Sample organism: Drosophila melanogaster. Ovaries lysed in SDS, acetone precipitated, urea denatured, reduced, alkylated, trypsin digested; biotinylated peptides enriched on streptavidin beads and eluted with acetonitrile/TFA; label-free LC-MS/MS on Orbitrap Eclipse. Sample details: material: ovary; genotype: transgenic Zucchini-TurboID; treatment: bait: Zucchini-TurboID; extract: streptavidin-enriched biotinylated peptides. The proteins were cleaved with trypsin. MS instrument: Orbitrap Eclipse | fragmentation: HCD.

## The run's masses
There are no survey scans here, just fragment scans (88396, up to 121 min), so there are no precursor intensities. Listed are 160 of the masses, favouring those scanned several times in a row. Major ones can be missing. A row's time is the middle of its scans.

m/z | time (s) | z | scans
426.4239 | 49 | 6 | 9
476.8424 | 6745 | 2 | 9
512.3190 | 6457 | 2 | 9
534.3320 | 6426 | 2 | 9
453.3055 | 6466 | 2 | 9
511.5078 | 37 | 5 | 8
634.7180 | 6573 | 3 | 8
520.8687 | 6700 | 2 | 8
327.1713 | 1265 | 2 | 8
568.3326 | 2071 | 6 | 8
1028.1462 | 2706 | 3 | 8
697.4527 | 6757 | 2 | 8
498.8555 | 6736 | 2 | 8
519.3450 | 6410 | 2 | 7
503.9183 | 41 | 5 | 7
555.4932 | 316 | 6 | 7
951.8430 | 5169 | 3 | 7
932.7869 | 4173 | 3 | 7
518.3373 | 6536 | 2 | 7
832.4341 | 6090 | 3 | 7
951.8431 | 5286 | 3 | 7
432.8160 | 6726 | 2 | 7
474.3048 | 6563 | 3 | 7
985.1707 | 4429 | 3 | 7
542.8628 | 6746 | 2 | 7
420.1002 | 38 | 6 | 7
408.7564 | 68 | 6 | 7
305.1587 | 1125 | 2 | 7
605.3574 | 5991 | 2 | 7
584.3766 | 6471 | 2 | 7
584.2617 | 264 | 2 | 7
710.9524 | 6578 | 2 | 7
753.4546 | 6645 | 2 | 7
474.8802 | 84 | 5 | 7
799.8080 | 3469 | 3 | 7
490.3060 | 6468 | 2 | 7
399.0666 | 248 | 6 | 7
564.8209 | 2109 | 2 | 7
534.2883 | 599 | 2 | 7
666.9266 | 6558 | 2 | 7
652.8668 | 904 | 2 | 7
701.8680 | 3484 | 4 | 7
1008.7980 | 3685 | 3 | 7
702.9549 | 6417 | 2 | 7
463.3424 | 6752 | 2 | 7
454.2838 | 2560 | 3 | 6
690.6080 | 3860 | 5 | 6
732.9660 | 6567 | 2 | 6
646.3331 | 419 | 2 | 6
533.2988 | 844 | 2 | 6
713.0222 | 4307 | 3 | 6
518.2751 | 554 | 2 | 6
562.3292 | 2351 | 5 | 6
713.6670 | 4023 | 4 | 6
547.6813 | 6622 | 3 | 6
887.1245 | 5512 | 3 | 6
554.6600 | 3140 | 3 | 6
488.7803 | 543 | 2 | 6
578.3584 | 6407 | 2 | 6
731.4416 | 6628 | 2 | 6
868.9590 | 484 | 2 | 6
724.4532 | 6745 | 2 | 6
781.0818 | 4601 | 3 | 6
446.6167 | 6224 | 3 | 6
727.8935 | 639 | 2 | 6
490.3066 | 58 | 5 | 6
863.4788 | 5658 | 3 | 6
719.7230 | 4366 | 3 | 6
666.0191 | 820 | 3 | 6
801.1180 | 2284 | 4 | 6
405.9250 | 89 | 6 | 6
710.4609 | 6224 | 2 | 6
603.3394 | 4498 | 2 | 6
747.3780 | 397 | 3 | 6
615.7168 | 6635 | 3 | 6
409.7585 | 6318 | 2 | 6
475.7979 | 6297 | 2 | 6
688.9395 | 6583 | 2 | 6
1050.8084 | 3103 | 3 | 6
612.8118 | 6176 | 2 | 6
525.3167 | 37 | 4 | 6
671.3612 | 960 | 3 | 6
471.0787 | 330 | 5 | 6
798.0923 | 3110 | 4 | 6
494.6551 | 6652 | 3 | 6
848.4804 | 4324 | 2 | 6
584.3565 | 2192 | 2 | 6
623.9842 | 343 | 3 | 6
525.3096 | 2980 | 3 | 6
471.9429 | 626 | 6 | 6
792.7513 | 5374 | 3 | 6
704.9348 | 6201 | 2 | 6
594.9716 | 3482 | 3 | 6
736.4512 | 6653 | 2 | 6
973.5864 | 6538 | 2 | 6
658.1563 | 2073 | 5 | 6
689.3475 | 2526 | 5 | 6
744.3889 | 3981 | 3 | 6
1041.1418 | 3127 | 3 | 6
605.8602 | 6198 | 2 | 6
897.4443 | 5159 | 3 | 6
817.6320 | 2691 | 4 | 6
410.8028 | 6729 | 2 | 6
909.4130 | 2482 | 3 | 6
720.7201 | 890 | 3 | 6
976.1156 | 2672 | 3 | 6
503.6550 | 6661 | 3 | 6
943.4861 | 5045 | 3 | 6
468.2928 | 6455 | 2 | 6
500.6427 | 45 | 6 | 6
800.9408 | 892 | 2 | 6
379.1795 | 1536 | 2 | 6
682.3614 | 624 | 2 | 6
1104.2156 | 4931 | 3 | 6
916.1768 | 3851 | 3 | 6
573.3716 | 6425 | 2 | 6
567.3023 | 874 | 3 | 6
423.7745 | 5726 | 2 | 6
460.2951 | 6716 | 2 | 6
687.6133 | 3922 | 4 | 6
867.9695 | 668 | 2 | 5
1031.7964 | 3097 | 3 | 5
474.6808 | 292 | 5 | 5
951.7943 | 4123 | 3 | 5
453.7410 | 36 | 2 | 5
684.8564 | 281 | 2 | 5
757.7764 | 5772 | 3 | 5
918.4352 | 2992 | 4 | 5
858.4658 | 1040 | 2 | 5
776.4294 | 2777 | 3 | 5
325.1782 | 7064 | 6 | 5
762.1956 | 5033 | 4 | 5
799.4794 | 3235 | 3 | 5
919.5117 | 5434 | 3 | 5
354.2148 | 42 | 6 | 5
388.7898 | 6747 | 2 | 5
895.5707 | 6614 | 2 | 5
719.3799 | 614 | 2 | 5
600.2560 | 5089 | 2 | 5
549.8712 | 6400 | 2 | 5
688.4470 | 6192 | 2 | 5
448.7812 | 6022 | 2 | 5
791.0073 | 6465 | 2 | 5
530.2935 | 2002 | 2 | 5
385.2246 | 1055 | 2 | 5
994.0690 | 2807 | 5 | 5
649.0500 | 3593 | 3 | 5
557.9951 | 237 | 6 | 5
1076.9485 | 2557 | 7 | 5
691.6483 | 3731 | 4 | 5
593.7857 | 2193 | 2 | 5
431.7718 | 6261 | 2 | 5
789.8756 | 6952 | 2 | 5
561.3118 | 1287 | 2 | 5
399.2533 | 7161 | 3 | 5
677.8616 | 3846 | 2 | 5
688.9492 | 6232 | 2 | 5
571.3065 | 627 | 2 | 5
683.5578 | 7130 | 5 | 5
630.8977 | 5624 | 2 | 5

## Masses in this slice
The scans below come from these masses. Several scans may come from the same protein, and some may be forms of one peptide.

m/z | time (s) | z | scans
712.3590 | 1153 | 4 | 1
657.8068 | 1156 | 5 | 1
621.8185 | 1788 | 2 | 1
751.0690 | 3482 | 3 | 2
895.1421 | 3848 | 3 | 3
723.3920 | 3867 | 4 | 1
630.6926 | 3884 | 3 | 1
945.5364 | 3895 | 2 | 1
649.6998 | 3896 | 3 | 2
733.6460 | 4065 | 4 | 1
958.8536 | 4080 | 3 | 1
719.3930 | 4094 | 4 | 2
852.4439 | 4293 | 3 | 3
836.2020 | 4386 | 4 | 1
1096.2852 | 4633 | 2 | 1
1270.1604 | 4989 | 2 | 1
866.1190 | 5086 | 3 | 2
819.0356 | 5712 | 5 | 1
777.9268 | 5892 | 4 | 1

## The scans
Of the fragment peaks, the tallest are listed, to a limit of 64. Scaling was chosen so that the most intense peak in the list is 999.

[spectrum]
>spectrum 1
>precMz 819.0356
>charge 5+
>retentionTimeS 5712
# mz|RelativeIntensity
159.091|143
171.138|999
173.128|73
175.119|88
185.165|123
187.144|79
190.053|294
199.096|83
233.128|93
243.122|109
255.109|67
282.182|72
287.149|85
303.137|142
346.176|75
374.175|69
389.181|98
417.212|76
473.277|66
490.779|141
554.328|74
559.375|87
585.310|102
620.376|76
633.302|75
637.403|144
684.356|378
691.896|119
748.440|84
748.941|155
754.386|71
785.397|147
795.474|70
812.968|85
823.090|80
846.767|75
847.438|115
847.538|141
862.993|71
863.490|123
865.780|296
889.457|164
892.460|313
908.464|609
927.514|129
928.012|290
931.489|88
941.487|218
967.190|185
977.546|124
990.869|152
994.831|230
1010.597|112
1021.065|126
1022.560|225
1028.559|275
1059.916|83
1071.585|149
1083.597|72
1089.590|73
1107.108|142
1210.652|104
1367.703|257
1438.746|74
Peaks accounted for: y1 +R = 175.119, y20^3 = 785.397, y21^3 +I = 823.090, y22^3 +A = 846.767, y23^3 +G = 865.780, y24^3 +A = 889.457, y25^3 +G = 908.464, y26^3 +V = 941.487, y27^3 +C[+57.0215] = 994.831, b6 = 637.403, b8 +PL = 847.538, b9 +Y = 1010.597, y15-NH3^2 = 892.460, b6-NH3 = 620.376, int. PAL = 282.182, int. PLYV = 473.277, int. PLYVC[+57.0215] = 633.302, imm W = 159.091
Match: KNPALIPLYVC[+57.0215]VGAGAIGAVYYMARLATRNPDVTWNR
Assignment confidence: highly likely
From: GEO09626p1 (ND-MLRQ, Q8SYJ2)

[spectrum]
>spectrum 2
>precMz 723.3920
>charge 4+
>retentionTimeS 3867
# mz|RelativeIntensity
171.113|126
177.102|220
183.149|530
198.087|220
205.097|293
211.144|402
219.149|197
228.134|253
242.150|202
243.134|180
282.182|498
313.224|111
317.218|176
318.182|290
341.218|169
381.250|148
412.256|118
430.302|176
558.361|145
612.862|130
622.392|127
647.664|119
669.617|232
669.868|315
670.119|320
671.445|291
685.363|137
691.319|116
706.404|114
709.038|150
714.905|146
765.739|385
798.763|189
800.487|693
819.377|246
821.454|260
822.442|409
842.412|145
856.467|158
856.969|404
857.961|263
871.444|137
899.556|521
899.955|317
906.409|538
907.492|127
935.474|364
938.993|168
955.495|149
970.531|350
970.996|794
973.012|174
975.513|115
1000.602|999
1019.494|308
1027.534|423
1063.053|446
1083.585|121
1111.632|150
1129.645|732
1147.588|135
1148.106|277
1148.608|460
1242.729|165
Peaks accounted for: y6 = 691.319, y8 +GA = 819.377, y9 +S = 906.409, y10 +L = 1019.494, y11 +K = 1147.588, y16^2 = 871.444, y17^2 +G = 899.955, y18^2 +A = 935.474, y19^2 +A = 970.996, y19^3 = 647.664, y20^2 +I = 1027.534, y20^3 = 685.363, y21^2 +A = 1063.053, y21^3 = 709.038, y23^2 +GL = 1148.106, y23^3 = 765.739, y24^3 +V = 798.763, y25^3 +A = 822.442, y27^4 +PL = 669.617, y9-CH4SO = 842.412, y10-CH4SO = 955.495, y11-CH4SO = 1083.585, y19-CH4SO^2 = 938.993, b3-H2O = 198.087, int. AVG = 228.134, int. GLA = 242.150, int. APL = 282.182, int. AIK = 313.224, int. LAVG = 341.218, int. PLAV = 381.250, y27^4 iso1 = 669.868, y27^4 iso2 = 670.119, y23^2 iso1 = 1148.608
Match: GSAPLAVGLAIAAGHLC[+57.0215]AIKLSGASM[+15.9949]NPAR
Assignment confidence: highly likely
From: Aquaporin (Drip, Q9V5Z7)
Likely co-fragmented peptide: GFLETVELQIGLK, 2+, precursor 723.91. Ions: b2 = 205.097, y3 = 317.218, b3 = 318.182, y4 = 430.302, y5 = 558.361, y6 = 671.445, y7 = 800.487, y8 = 899.556, y9 = 1000.602, y10 = 1129.645, y11 = 1242.729

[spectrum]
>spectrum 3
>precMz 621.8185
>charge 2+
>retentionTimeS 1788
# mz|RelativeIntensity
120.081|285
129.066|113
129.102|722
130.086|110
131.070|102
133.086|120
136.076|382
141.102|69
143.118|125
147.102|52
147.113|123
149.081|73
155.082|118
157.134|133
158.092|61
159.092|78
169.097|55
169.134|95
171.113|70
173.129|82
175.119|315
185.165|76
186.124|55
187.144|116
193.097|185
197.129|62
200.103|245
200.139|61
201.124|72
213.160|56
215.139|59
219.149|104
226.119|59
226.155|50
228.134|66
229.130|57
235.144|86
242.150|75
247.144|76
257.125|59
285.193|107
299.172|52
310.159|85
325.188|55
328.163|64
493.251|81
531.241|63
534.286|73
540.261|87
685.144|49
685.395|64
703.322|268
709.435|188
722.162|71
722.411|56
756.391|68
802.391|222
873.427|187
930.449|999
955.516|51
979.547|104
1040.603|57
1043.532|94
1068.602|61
Peaks accounted for: y1 +R = 175.119, y4 +YMA = 540.261, y5 +Y = 703.322, y6 +V = 802.391, y7 +A = 873.427, y8 +G = 930.449, y9 +I = 1043.532, b2 +AG = 129.066, b3 +A = 200.103, y1-NH3 = 158.092, y2-NH3 = 229.130, int. GAV = 228.134, int. GAI = 242.150, int. GAIG = 299.172, imm Y = 136.076
Match: AGAIGAVYYMAR
Assignment confidence: almost certain
From: GEO09626p1 (ND-MLRQ, Q8SYJ2)

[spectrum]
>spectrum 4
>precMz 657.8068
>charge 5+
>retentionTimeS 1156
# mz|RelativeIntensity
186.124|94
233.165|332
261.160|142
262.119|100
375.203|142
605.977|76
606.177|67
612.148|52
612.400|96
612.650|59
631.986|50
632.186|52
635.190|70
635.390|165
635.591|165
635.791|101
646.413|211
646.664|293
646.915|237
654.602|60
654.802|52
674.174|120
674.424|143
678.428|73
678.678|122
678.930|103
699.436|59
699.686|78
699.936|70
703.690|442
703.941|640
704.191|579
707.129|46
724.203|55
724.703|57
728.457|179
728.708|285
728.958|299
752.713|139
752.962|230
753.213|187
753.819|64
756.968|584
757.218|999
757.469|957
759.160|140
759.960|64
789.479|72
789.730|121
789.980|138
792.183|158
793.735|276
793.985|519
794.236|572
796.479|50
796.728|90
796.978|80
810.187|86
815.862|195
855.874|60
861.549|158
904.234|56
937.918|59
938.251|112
Peaks accounted for: no assignments
Match: no peptide assigned

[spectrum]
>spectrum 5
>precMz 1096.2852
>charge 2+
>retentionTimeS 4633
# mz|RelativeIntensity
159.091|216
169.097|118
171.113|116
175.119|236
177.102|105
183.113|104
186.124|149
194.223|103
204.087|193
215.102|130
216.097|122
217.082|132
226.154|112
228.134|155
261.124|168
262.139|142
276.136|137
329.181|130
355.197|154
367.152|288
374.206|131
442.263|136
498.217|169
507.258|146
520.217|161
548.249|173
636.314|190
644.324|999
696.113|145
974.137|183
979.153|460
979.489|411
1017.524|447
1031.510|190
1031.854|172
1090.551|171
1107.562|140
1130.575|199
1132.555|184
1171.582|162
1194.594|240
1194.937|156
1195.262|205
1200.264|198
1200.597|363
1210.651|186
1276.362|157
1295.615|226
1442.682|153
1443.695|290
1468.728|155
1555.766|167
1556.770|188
Peaks accounted for: no assignments
Match: unidentified

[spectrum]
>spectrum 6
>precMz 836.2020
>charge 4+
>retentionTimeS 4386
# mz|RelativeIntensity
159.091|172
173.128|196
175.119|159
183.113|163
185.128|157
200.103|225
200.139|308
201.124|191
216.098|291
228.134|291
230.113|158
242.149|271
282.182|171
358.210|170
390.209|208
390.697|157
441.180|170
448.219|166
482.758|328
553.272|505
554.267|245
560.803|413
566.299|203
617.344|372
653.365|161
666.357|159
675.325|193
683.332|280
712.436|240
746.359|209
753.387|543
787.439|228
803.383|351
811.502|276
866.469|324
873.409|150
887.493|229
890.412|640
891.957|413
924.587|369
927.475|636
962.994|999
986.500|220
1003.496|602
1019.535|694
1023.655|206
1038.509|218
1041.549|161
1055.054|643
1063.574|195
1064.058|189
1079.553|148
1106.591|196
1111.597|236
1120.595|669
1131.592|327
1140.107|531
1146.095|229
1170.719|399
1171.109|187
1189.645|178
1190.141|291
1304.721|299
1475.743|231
Peaks accounted for: y1 +R = 175.119, y6 = 675.325, y7 +A = 746.359, y8 +G = 803.383, y9 +S = 890.412, y10 +L = 1003.496, y11 +K = 1131.592, y11^2 = 566.299, y14 +C[+57.0215]AI = 1475.743, y17^2 +GHL = 891.957, y18^2 +A = 927.475, y19^2 +A = 962.994, y20^2 +I = 1019.535, y21^2 +A = 1055.054, y22^2 +L = 1111.597, y23^2 +G = 1140.107, y24^2 +V = 1189.645, b7 = 683.332, b8^2 +P = 390.697, b10^2 +LA = 482.758, b11 +V = 1063.574, b12 +G = 1120.595, b12^2 = 560.803, b13^2 +L = 617.344, b14 +A = 1304.721, int. LS-CO = 173.128, int. LS-H2O = 183.113, int. LA = 185.128, int. LS = 201.124, int. GSA = 216.098, int. AVG = 228.134, int. GLA = 242.149, int. APL = 282.182, y24^2 iso1 = 1190.141
Match: [-17.0265]-QDIKGSAPLAVGLAIAAGHLC[+57.0215]AIKLSGASMNPAR
Assignment confidence: almost certain
From: Aquaporin (Drip, Q9V5Z7)
Likely co-fragmented peptide: AQDSVFVIVAVAINPK, 2+, precursor 835.98. Ions: b2 = 200.103, y3 = 358.210, y7 = 712.436, y8 = 811.502, y9 = 924.587, y10 = 1023.655, y11 = 1170.719

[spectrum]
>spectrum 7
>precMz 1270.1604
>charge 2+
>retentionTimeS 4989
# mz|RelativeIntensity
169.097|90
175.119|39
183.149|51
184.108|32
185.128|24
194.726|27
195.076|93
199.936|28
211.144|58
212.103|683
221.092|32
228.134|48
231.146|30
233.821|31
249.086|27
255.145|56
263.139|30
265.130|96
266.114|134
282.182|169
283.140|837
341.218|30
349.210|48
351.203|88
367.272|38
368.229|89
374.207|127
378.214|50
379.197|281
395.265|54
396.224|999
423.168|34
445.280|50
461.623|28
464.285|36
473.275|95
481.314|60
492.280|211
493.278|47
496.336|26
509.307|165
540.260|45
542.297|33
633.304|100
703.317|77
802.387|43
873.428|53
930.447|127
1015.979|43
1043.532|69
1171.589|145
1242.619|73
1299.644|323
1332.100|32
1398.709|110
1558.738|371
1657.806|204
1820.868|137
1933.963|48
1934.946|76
Relative to scan 3, the neutral mass is about 1296.68 Da heavier. The peaks in common include that scan's y1, y4, y5, y6, y7, y8 and y9.
Peaks accounted for: y1 +R = 175.119, y4 +YMA = 540.260, y5 +Y = 703.317, y6 +V = 802.387, y7 +A = 873.428, y8 +G = 930.447, y9 +I = 1043.532, y11 +GA = 1171.589, y12 +A = 1242.619, y13 +G = 1299.644, y14 +V = 1398.709, y15 +C[+57.0215] = 1558.738, y16 +V = 1657.806, y17 +Y = 1820.868, y18 +L = 1933.963, b2 +NP = 212.103, b3 +A = 283.140, b4 +L = 396.224, b5 +I = 509.307, b2-NH3 = 195.076, b3-H2O = 265.130, b3-NH3 = 266.114, b4-H2O = 378.214, b4-NH3 = 379.197, b5-NH3 = 492.280, a2 = 184.108, a3 = 255.145, a4 = 368.229, a5 = 481.314, int. PA = 169.097, int. IP-CO = 183.149, int. AL = 185.128, int. IP = 211.144, int. VGA = 228.134, int. YV = 263.139, int. PAL = 282.182, int. IGAV = 341.218, int. PLY = 374.207, int. PALI = 395.265, int. YVC[+57.0215] = 423.168, int. PLYV = 473.275, int. PLYVC[+57.0215] = 633.304
Match: NPALIPLYVC[+57.0215]VGAGAIGAVYYMAR
Assignment confidence: almost certain
From: GEO09626p1 (ND-MLRQ, Q8SYJ2)

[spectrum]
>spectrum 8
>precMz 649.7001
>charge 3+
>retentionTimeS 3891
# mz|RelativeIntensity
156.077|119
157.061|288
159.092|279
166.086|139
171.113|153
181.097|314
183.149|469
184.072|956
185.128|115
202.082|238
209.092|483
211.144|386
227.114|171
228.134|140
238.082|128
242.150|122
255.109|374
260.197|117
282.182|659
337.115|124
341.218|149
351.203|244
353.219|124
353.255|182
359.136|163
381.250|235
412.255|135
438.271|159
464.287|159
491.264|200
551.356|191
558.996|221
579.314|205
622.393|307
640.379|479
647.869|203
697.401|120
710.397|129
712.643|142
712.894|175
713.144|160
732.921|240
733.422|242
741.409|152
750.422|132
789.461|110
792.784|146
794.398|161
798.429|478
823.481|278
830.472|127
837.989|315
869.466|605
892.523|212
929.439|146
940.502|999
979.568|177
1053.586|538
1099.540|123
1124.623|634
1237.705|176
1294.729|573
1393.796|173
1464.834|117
Peaks accounted for: y2 +IK = 260.197, y4 +C[+57.0215]A = 491.264, y6 +HL = 741.409, y7 +G = 798.429, y8 +A = 869.466, y9 +A = 940.502, y10 +I = 1053.586, y11 +A = 1124.623, y12 +L = 1237.705, y13 +G = 1294.729, y13^2 = 647.869, y14 +V = 1393.796, y14^2 = 697.401, y15 +A = 1464.834, y15^2 = 732.921, y16^2 +L = 789.461, y17^2 +P = 837.989, y17^3 = 558.996, b2 +[+57.0215]-GS = 202.082, b2-H2O = 184.072, b3-H2O = 255.109, int. AV = 171.113, int. PL-CO = 183.149, int. LA = 185.128, int. PL = 211.144, int. AVG = 228.134, int. GLA = 242.150, int. APL = 282.182, int. LAVG = 341.218, int. APLA = 353.219, int. PLAV = 381.250, int. PLAVG = 438.271, int. PLAVGL = 551.356, y15^2 iso1 = 733.422
Match: [+57.0215]-GSAPLAVGLAIAAGHLC[+57.0215]AIK
Assignment confidence: about even
From: Aquaporin (Drip, Q9V5Z7), if the peptide is right

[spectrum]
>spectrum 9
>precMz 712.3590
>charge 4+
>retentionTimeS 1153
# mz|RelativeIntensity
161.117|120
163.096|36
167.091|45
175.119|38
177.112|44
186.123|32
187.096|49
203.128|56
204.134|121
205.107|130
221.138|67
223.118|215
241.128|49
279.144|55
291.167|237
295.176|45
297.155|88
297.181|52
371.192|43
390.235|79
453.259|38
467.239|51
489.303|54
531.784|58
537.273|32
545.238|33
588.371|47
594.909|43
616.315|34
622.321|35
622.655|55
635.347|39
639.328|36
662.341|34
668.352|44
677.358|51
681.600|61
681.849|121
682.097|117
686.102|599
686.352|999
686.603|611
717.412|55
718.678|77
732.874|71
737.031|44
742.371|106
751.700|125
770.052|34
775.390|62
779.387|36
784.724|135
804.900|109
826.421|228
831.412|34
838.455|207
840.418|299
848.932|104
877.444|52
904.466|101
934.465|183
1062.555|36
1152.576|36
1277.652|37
Peaks accounted for: no assignments
Match: no reliable match

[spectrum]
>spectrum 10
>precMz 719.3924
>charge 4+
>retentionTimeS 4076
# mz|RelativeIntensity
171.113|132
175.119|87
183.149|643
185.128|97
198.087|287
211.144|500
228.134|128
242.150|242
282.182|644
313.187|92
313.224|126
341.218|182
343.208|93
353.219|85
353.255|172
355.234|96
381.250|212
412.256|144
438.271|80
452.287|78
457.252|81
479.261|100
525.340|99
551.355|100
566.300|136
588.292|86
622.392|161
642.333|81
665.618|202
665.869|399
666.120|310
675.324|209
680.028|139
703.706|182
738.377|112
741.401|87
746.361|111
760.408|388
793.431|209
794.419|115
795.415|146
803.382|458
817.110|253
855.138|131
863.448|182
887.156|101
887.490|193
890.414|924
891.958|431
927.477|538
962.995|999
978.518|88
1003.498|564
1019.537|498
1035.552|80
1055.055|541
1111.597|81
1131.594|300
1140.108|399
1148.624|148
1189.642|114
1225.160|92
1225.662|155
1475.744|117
Against scan 2, the neutral mass is about 16.00 Da lighter. Shifted by that mass: that scan's y6 to 675.324, y8 to 803.382, y9 to 890.414, y10 to 1003.498, y11 to 1131.594.
Peaks accounted for: y1 +R = 175.119, y3 +PA = 343.208, y4 +N = 457.252, y5 +M = 588.292, y6 +S = 675.324, y7 +A = 746.361, y8 +G = 803.382, y9 +S = 890.414, y10 +L = 1003.498, y11 +K = 1131.594, y11^2 = 566.300, y14 +C[+57.0215]AI = 1475.744, y14^2 = 738.377, y16^2 +HL = 863.448, y17^2 +G = 891.958, y18^2 +A = 927.477, y19^2 +A = 962.995, y19^3 = 642.333, y20^2 +I = 1019.537, y20^3 = 680.028, y21^2 +A = 1055.055, y21^3 = 703.706, y22^2 +L = 1111.597, y22^3 = 741.401, y23^2 +G = 1140.108, y23^3 = 760.408, y24^2 +V = 1189.642, y24^3 = 793.431, y25^2 +A = 1225.160, y25^3 = 817.110, y27^3 +PL = 887.156, y27^4 = 665.618, b3-H2O = 198.087, b6-H2O = 479.261, int. AV = 171.113, int. PL-CO = 183.149, int. LA = 185.128, int. PL = 211.144, int. AVG = 228.134, int. GLA = 242.150, int. APL = 282.182, int. IAAG = 313.187, int. AIK = 313.224, int. LAVG = 341.218, int. APLA = 353.219, int. GLAI = 355.234, int. PLAV = 381.250, int. PLAVG = 438.271, int. PLAVGL = 551.355, y27^4 iso1 = 665.869, y27^4 iso2 = 666.120, y27^3 iso1 = 887.490, y25^2 iso1 = 1225.662
Match: GSAPLAVGLAIAAGHLC[+57.0215]AIKLSGASMNPAR
Assignment confidence: almost certain
From: Aquaporin (Drip, Q9V5Z7)

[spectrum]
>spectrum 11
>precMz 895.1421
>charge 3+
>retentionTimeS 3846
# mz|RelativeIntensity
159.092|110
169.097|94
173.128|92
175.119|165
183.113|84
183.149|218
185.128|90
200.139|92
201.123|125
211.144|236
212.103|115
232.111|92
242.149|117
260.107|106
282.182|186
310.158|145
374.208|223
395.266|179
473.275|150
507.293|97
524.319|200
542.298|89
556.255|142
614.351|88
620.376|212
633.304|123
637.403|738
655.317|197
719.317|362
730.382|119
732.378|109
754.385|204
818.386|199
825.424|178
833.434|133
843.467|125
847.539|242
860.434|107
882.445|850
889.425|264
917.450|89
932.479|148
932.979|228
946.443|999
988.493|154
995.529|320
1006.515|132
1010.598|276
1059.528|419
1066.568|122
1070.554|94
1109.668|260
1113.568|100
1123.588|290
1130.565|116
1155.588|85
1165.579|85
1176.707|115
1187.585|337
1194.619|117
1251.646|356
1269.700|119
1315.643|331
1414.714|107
Against scan 1, this peptide measures about 1407.74 Da lighter. The peaks in common include that scan's b6, b8, b9 and y1.
Peaks accounted for: y1 +R = 175.119, y4 +YM[+15.9949]A = 556.255, y5 +Y = 719.317, y6 +V = 818.386, y7 +A = 889.425, y8 +G = 946.443, y9 +I = 1059.528, y10 +A = 1130.565, y11 +G = 1187.585, y13 +GA = 1315.643, y14 +V = 1414.714, b5 = 524.319, b6 +I = 637.403, b8 +PL = 847.539, b9 +Y = 1010.598, b10 +V = 1109.668, b11 +C[+57.0215] = 1269.700, y5-CH4SO = 655.317, y6-CH4SO = 754.385, y7-CH4SO = 825.424, y8-CH4SO = 882.445, y9-CH4SO = 995.529, y10-CH4SO = 1066.568, y11-CH4SO = 1123.588, y12-CH4SO = 1194.619, y13-CH4SO = 1251.646, b5-NH3 = 507.293, b6-NH3 = 620.376, int. PA = 169.097, int. IP-CO = 183.149, int. AL = 185.128, int. IP = 211.144, int. NP = 212.103, int. VC[+57.0215]-CO = 232.111, int. GAI = 242.149, int. VC[+57.0215] = 260.107, int. PAL = 282.182, int. PLY = 374.208, int. PALI = 395.266, int. PLYV = 473.275, int. PLYVC[+57.0215] = 633.304, int. PLYVC[+57.0215]V = 732.378
Match: KNPALIPLYVC[+57.0215]VGAGAIGAVYYM[+15.9949]AR
Assignment confidence: almost certain
From: GEO09626p1 (ND-MLRQ, Q8SYJ2)

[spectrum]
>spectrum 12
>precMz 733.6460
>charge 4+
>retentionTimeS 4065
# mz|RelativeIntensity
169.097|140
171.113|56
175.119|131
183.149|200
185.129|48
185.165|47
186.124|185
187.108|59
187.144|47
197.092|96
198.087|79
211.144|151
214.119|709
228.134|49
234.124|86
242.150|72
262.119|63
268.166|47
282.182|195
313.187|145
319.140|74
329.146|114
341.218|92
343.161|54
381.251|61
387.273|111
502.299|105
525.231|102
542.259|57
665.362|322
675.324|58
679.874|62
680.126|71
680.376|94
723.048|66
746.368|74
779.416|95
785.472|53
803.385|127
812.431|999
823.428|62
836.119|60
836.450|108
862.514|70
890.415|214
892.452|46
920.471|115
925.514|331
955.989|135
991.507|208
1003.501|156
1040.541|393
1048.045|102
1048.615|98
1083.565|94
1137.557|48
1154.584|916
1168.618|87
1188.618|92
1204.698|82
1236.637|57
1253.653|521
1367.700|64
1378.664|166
Against scan 10, this peptide measures about 57.01 Da heavier. The peaks in common include that scan's y1, y6, y7, y8, y9 and y10. Shifted by that mass, divided by the ion's charge: that scan's y11 to 1188.618, y17^2 to 920.471, y18^2 to 955.989, y19^2 to 991.507, y20^2 to 1048.045.
Peaks accounted for: y1 +R = 175.119, y6 = 675.324, y7 +A = 746.368, y8 +G = 803.385, y9 +S = 890.415, y10 +L = 1003.501, y11 +K[+57.0215] = 1188.618, y15^2 = 823.428, y17^2 +GH = 920.471, y18^2 +A = 955.989, y19^2 +A = 991.507, y20^2 +I = 1048.045, y21^2 +A = 1083.565, y23^2 +GL = 1168.618, y23^3 = 779.416, y24^3 +V = 812.431, y25^3 +A = 836.119, y27^4 +PL = 679.874, b3-H2O = 198.087, int. AVG = 228.134, int. GLA = 242.150, int. APL = 282.182, int. IAAG = 313.187, int. LAVG = 341.218, int. PLAV = 381.251, y27^4 iso1 = 680.126, y27^4 iso2 = 680.376, y25^3 iso1 = 836.450
Match: GSAPLAVGLAIAAGHLC[+57.0215]AIK[+57.0215]LSGASMNPAR
Assignment confidence: highly likely
From: Aquaporin (Drip, Q9V5Z7)

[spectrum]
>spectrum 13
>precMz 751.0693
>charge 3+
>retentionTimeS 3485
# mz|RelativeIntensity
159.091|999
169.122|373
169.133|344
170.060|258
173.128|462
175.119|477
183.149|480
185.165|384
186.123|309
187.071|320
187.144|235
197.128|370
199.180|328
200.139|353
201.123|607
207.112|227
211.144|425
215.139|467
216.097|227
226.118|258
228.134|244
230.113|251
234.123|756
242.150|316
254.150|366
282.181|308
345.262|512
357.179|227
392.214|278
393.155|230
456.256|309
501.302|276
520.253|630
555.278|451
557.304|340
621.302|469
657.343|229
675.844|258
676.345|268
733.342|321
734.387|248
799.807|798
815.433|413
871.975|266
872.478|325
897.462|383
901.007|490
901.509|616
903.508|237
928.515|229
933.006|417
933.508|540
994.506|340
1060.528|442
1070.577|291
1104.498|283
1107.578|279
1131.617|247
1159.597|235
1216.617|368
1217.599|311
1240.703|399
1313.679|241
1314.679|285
Peaks accounted for: y1 +R = 175.119, y4 +PTM[+15.9949] = 520.253, y5 +T = 621.302, y6 +L = 734.387, y16^2 = 933.006, b2 +GE = 187.071, b12 = 1240.703, y4-CH4SO = 456.256, y5-CH4SO = 557.304, y16-CH4SO^2 = 901.007, y16-CH4SO^2 iso1 = 901.509, y16^2 iso1 = 933.508
Match: GESIPIRVFLAGYNLTPTM[+15.9949]R
Assignment confidence: highly likely
From: Vacuolar protein sorting-associated protein 26 (Vps26, Q9W552)

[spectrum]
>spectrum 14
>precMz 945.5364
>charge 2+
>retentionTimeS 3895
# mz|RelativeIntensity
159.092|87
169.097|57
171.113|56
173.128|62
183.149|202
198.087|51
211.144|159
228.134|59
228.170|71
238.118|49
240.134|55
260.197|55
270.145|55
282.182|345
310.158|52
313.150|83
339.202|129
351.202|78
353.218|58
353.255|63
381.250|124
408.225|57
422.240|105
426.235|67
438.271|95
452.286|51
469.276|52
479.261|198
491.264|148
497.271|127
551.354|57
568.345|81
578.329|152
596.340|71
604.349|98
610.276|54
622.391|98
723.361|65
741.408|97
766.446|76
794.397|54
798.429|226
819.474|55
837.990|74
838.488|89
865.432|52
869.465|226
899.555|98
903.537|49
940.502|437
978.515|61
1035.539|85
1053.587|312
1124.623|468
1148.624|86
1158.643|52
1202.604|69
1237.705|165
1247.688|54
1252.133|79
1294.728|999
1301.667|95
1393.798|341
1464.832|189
Peaks accounted for: y2 +IK = 260.197, y4 +C[+57.0215]A = 491.264, y5 +L = 604.349, y6 +H = 741.408, y7 +G = 798.429, y8 +A = 869.465, y9 +A = 940.502, y10 +I = 1053.587, y11 +A = 1124.623, y12 +L = 1237.705, y13 +G = 1294.728, y14 +V = 1393.798, y15 +A = 1464.832, y17^2 +PL = 837.990, b4 = 313.150, b5 +L = 426.235, b6 +A = 497.271, b7 +V = 596.340, b9 +GL = 766.446, b3-H2O = 198.087, b5-H2O = 408.225, b6-H2O = 479.261, b7-H2O = 578.329, b10-H2O = 819.474, a6 = 469.276, a7 = 568.345, int. AP = 169.097, int. AV = 171.113, int. PL-CO = 183.149, int. PL = 211.144, int. AVG = 228.134, int. APL = 282.182, int. APLA = 353.218, int. PLAV = 381.250, int. PLAVG = 438.271, int. PLAVGL = 551.354, y17^2 iso1 = 838.488
Match: GSAPLAVGLAIAAGHLC[+57.0215]AIK
Assignment confidence: almost certain
From: Aquaporin (Drip, Q9V5Z7)

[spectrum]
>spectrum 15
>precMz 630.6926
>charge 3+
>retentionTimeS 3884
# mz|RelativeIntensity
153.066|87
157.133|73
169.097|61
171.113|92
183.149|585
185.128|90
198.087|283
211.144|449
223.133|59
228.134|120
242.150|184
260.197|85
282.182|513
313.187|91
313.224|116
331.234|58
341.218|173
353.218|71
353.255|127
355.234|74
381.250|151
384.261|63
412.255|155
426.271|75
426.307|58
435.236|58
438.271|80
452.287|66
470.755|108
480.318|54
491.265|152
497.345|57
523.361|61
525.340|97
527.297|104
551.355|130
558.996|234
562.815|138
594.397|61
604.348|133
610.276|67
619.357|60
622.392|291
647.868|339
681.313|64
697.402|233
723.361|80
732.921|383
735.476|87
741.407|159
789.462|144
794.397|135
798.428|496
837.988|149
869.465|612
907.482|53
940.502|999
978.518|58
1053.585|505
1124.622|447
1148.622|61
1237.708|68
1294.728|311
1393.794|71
Same neutral mass as scan 14, in a different charge state and at about the same time. The peaks in common include that scan's y8, y9, y10, y11, y12, y13, y14 and y17^2.
Peaks accounted for: y2 +IK = 260.197, y3 +A = 331.234, y4 +C[+57.0215] = 491.265, y5 +L = 604.348, y6 +H = 741.407, y7 +G = 798.428, y8 +A = 869.465, y8^2 = 435.236, y9 +A = 940.502, y9^2 = 470.755, y10 +I = 1053.585, y10^2 = 527.297, y11 +A = 1124.622, y11^2 = 562.815, y12 +L = 1237.708, y12^2 = 619.357, y13 +G = 1294.728, y13^2 = 647.868, y14 +V = 1393.794, y14^2 = 697.402, y15^2 +A = 732.921, y16^2 +L = 789.462, y17^2 +P = 837.988, y17^3 = 558.996, y3-H2O = 313.224, b3-H2O = 198.087, int. LA-CO = 157.133, int. AP = 169.097, int. AV = 171.113, int. PL-CO = 183.149, int. LA = 185.128, int. PL = 211.144, int. AVG = 228.134, int. GLA = 242.150, int. APL = 282.182, int. IAAG = 313.187, int. LAVG = 341.218, int. APLA = 353.218, int. GLAI = 355.234, int. PLAV = 381.250, int. PLAVG = 438.271, int. PLAVGL = 551.355
Match: GSAPLAVGLAIAAGHLC[+57.0215]AIK
Assignment confidence: almost certain
From: Aquaporin (Drip, Q9V5Z7)

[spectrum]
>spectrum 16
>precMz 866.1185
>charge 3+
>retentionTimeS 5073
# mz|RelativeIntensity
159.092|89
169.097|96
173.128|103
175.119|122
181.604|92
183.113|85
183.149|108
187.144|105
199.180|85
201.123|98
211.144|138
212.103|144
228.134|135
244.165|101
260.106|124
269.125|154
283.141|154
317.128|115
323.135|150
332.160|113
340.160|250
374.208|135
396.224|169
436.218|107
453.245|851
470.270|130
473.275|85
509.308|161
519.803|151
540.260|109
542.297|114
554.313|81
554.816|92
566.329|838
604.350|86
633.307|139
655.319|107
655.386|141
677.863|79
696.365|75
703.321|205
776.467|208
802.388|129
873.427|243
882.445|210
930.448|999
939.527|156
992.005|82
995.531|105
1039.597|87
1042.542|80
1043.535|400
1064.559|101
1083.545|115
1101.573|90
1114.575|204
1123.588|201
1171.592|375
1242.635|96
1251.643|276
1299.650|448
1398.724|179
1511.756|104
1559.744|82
Relative to scan 7, the neutral mass is about 57.03 Da heavier. The peaks in common include scan 7's y6, y7, y8, y9, y11, y12, y13 and y14. Moved by the same mass: scan 7's b2 to 269.125, b3 to 340.160, b4 to 453.245, b5 to 566.329.
Peaks accounted for: y1 +R = 175.119, y4 +YMA = 540.260, y5 +Y = 703.321, y6 +V = 802.388, y7 +A = 873.427, y8 +G = 930.448, y9 +I = 1043.535, y10 +A = 1114.575, y11 +G = 1171.592, y12 +A = 1242.635, y13 +G = 1299.650, y14 +V = 1398.724, b2 +[+57.0215]-NP = 269.125, b3 +A = 340.160, b4 +L = 453.245, b5 +I = 566.329, b7 +PL = 776.467, b8 +Y = 939.527, b3-NH3 = 323.135, b4-NH3 = 436.218, int. PA = 169.097, int. IP-CO = 183.149, int. IP = 211.144, int. VGA = 228.134, int. VC[+57.0215] = 260.106, int. C[+57.0215]VG = 317.128, int. PLY = 374.208, int. PLYV = 473.275, int. PLYVC[+57.0215] = 633.307
Match: [+57.0215]-NPALIPLYVC[+57.0215]VGAGAIGAVYYMAR
Assignment confidence: about even
From: GEO09626p1 (ND-MLRQ, Q8SYJ2), if the peptide is right

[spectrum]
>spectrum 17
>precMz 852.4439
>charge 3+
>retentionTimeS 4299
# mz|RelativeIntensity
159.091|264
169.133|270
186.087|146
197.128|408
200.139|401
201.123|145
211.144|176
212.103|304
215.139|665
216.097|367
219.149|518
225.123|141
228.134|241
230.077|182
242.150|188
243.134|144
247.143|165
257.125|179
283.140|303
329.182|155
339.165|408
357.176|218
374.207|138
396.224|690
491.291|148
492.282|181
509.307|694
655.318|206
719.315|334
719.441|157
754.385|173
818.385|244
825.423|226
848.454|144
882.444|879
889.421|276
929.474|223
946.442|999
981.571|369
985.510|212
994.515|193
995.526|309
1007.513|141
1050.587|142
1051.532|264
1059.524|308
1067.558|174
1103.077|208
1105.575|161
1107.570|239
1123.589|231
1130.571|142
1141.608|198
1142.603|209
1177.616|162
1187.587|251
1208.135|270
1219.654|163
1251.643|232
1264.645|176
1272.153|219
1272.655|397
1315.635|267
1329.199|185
Relative to scan 7, the neutral mass is about 16.00 Da heavier. Recurring here: scan 7's b2, b3, b4 and b5. Shifted by that mass: scan 7's y5 to 719.315, y6 to 818.385, y7 to 889.421, y8 to 946.442, y9 to 1059.524.
Peaks accounted for: y5 = 719.315, y6 +V = 818.385, y7 +A = 889.421, y8 +G = 946.442, y9 +I = 1059.524, y10 +A = 1130.571, y11 +G = 1187.587, y13 +GA = 1315.635, b2 +NP = 212.103, b3 +A = 283.140, b4 +L = 396.224, b5 +I = 509.307, b7 +PL = 719.441, b9 +YV = 981.571, b10 +C[+57.0215] = 1141.608, y5-CH4SO = 655.318, y6-CH4SO = 754.385, y7-CH4SO = 825.423, y8-CH4SO = 882.444, y9-CH4SO = 995.526, y13-CH4SO = 1251.643, b5-NH3 = 492.282, b10-H2O = 1123.589, int. GAG = 186.087, int. VGA = 228.134, int. GAI = 242.150, int. GAGA = 257.125, int. PLY = 374.207, b10 iso1 = 1142.603
Match: NPALIPLYVC[+57.0215]VGAGAIGAVYYM[+15.9949]AR
Assignment confidence: almost certain
From: GEO09626p1 (ND-MLRQ, Q8SYJ2)

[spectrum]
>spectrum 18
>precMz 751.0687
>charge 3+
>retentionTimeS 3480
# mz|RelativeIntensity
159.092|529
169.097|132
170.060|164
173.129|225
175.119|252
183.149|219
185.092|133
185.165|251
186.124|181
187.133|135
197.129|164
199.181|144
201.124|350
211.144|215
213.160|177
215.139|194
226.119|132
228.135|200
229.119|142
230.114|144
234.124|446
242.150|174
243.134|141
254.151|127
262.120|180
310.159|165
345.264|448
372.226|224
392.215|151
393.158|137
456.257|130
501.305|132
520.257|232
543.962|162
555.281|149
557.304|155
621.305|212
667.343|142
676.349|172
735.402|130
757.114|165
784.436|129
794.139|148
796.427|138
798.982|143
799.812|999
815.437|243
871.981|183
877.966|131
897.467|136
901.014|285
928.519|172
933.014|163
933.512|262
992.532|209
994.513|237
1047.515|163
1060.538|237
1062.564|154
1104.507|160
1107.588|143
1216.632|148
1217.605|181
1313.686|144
Same precursor as scan 13 and at about the same time. Shared peaks include scan 13's y1, y4, y5 and y16^2.
Peaks accounted for: y1 +R = 175.119, y4 +PTM[+15.9949] = 520.257, y5 +T = 621.305, y16^2 = 933.014, y4-CH4SO = 456.257, y5-CH4SO = 557.304, y7-CH4SO = 784.436, y16-CH4SO^2 = 901.014, b7-H2O = 735.402, y16^2 iso1 = 933.512
Match: GESIPIRVFLAGYNLTPTM[+15.9949]R
Assignment confidence: about even
From: Vacuolar protein sorting-associated protein 26 (Vps26, Q9W552), if the peptide is right

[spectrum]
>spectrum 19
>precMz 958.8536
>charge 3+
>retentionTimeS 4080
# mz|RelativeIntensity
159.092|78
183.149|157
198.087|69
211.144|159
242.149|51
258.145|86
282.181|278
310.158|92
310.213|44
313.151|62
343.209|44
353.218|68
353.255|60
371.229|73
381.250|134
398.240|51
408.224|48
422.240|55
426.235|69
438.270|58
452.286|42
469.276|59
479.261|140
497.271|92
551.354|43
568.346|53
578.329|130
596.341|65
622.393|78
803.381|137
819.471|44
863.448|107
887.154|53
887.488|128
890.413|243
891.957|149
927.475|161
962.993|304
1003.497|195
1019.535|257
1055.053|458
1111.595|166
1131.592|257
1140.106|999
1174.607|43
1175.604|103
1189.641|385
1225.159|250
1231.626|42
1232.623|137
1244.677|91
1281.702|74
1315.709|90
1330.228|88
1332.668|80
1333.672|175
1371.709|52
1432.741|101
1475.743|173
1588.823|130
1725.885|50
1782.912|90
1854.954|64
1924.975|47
The same neutral mass as scan 10, in a different charge state and at about the same time. The peaks in common include scan 10's y19^2, y20^2, y21^2, y22^2, y23^2, y24^2, y25^2 and y27^3.
Peaks accounted for: y3 +PAR = 343.209, y8 = 803.381, y9 +S = 890.413, y10 +L = 1003.497, y11 +K = 1131.592, y12 +I = 1244.677, y13 +A = 1315.709, y14 +C[+57.0215] = 1475.743, y15 +L = 1588.823, y16 +H = 1725.885, y16^2 = 863.448, y17 +G = 1782.912, y17^2 = 891.957, y18^2 +A = 927.475, y19 +A = 1924.975, y19^2 = 962.993, y20^2 +I = 1019.535, y21^2 +A = 1055.053, y22^2 +L = 1111.595, y23^2 +G = 1140.106, y24^2 +V = 1189.641, y25^2 +A = 1225.159, y26^2 +L = 1281.702, y27^2 +P = 1330.228, y27^3 = 887.154, b4 = 313.151, b5 +L = 426.235, b6 +A = 497.271, b7 +V = 596.341, b3-H2O = 198.087, b5-H2O = 408.224, b6-H2O = 479.261, b7-H2O = 578.329, b10-H2O = 819.471, a5 = 398.240, a6 = 469.276, a7 = 568.346, int. PL-CO = 183.149, int. PL = 211.144, int. GLA = 242.149, int. LSG = 258.145, int. APL = 282.181, int. APLA = 353.218, int. PLAV = 381.250, int. PLAVG = 438.270, int. PLAVGL = 551.354, y27^3 iso1 = 887.488
Match: GSAPLAVGLAIAAGHLC[+57.0215]AIKLSGASMNPAR
Assignment confidence: almost certain
From: Aquaporin (Drip, Q9V5Z7)

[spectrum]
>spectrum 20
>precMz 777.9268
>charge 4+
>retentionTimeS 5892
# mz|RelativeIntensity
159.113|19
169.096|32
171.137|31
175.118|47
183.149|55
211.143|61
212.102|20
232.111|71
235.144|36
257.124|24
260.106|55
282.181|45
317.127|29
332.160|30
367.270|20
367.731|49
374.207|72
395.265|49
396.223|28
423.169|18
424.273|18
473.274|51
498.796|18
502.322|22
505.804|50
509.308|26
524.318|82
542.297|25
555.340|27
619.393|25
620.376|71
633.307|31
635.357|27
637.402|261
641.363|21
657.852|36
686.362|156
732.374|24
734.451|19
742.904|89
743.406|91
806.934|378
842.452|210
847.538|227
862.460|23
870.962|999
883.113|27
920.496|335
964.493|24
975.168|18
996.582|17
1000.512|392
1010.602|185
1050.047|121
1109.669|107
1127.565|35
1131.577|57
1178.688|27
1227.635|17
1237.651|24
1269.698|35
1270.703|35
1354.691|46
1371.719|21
Compared with scan 1, the neutral mass is about 982.46 Da lighter. The peaks in common include that scan's b6, b8, b9 and y1.
Peaks accounted for: y1 +R = 175.118, y11^2 = 657.852, y12 +G = 1371.719, y12^2 = 686.362, y13^2 +I = 742.904, y15^2 +GA = 806.934, y16^2 +A = 842.452, y17^2 +G = 870.962, y18^2 +V = 920.496, y19^2 +C[+57.0215] = 1000.512, y20^2 +V = 1050.047, y21^2 +Y = 1131.577, y24^3 +IPL = 862.460, b5 = 524.318, b6 +I = 637.402, b7 +P = 734.451, b7^2 = 367.731, b8 +L = 847.538, b8^2 = 424.273, b9 +Y = 1010.602, b9^2 = 505.804, b10 +V = 1109.669, b10^2 = 555.340, b11 +C[+57.0215] = 1269.698, b11^2 = 635.357, y8-NH3 = 964.493, y9-NH3 = 1127.565, y12-NH3 = 1354.691, y23-H2O^2 = 1227.635, b6-H2O = 619.393, b6-NH3 = 620.376, int. PA = 169.096, int. IP-CO = 183.149, int. IP = 211.143, int. NP = 212.102, int. VC[+57.0215]-CO = 232.111, int. GAGA = 257.124, int. VC[+57.0215] = 260.106, int. PAL = 282.181, int. C[+57.0215]VG = 317.127, int. PLY = 374.207, int. PALI = 395.265, int. NPAL = 396.223, int. YVC[+57.0215] = 423.169, int. PLYV = 473.274, int. PLYVC[+57.0215] = 633.307, int. PLYVC[+57.0215]V = 732.374, y13^2 iso1 = 743.406, b11 iso1 = 1270.703
Match: KNPALIPLYVC[+57.0215]VGAGAIGAVYYMARLATR
Assignment confidence: almost certain
From: GEO09626p1 (ND-MLRQ, Q8SYJ2)

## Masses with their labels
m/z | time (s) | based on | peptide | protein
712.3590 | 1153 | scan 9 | unlabelled | -
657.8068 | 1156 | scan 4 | unlabelled | -
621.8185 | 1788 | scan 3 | AGAIGAVYYMAR | ND-MLRQ
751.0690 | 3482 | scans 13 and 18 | GESIPIRVFLAGYNLTPTM[+15.9949]R | Vps26
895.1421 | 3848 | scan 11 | KNPALIPLYVC[+57.0215]VGAGAIGAVYYM[+15.9949]AR | ND-MLRQ
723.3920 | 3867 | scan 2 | GSAPLAVGLAIAAGHLC[+57.0215]AIKLSGASM[+15.9949]NPAR | Drip
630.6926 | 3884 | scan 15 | GSAPLAVGLAIAAGHLC[+57.0215]AIK | Drip
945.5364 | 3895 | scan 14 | GSAPLAVGLAIAAGHLC[+57.0215]AIK | Drip
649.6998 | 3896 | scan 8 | [+57.0215]-GSAPLAVGLAIAAGHLC[+57.0215]AIK (uncertain) | Drip, if the peptide is right
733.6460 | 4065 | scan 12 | GSAPLAVGLAIAAGHLC[+57.0215]AIK[+57.0215]LSGASMNPAR | Drip
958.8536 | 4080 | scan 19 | GSAPLAVGLAIAAGHLC[+57.0215]AIKLSGASMNPAR | Drip
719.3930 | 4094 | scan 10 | GSAPLAVGLAIAAGHLC[+57.0215]AIKLSGASMNPAR | Drip
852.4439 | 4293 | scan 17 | NPALIPLYVC[+57.0215]VGAGAIGAVYYM[+15.9949]AR | ND-MLRQ
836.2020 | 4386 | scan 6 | [-17.0265]-QDIKGSAPLAVGLAIAAGHLC[+57.0215]AIKLSGASMNPAR | Drip
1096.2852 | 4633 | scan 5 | unlabelled | -
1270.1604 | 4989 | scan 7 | NPALIPLYVC[+57.0215]VGAGAIGAVYYMAR | ND-MLRQ
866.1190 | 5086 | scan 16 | [+57.0215]-NPALIPLYVC[+57.0215]VGAGAIGAVYYMAR (uncertain) | ND-MLRQ, if the peptide is right
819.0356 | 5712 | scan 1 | KNPALIPLYVC[+57.0215]VGAGAIGAVYYMARLATRNPDVTWNR | ND-MLRQ
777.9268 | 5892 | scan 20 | KNPALIPLYVC[+57.0215]VGAGAIGAVYYMARLATR | ND-MLRQ

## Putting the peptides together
- Scans 1, 3, 7, 11, 17 and 20: 5 peptides of GEO09626p1 (ND-MLRQ, Q8SYJ2). These scans cover residues 11-47 of its 83 residues. Scan 16 may belong here too.
- Scans 2, 6, 10, 12, 14, 15 and 19: 3 peptides of Aquaporin (Drip, Q9V5Z7). These scans cover residues 162-195 of its 245 residues. Scan 8 may belong here too.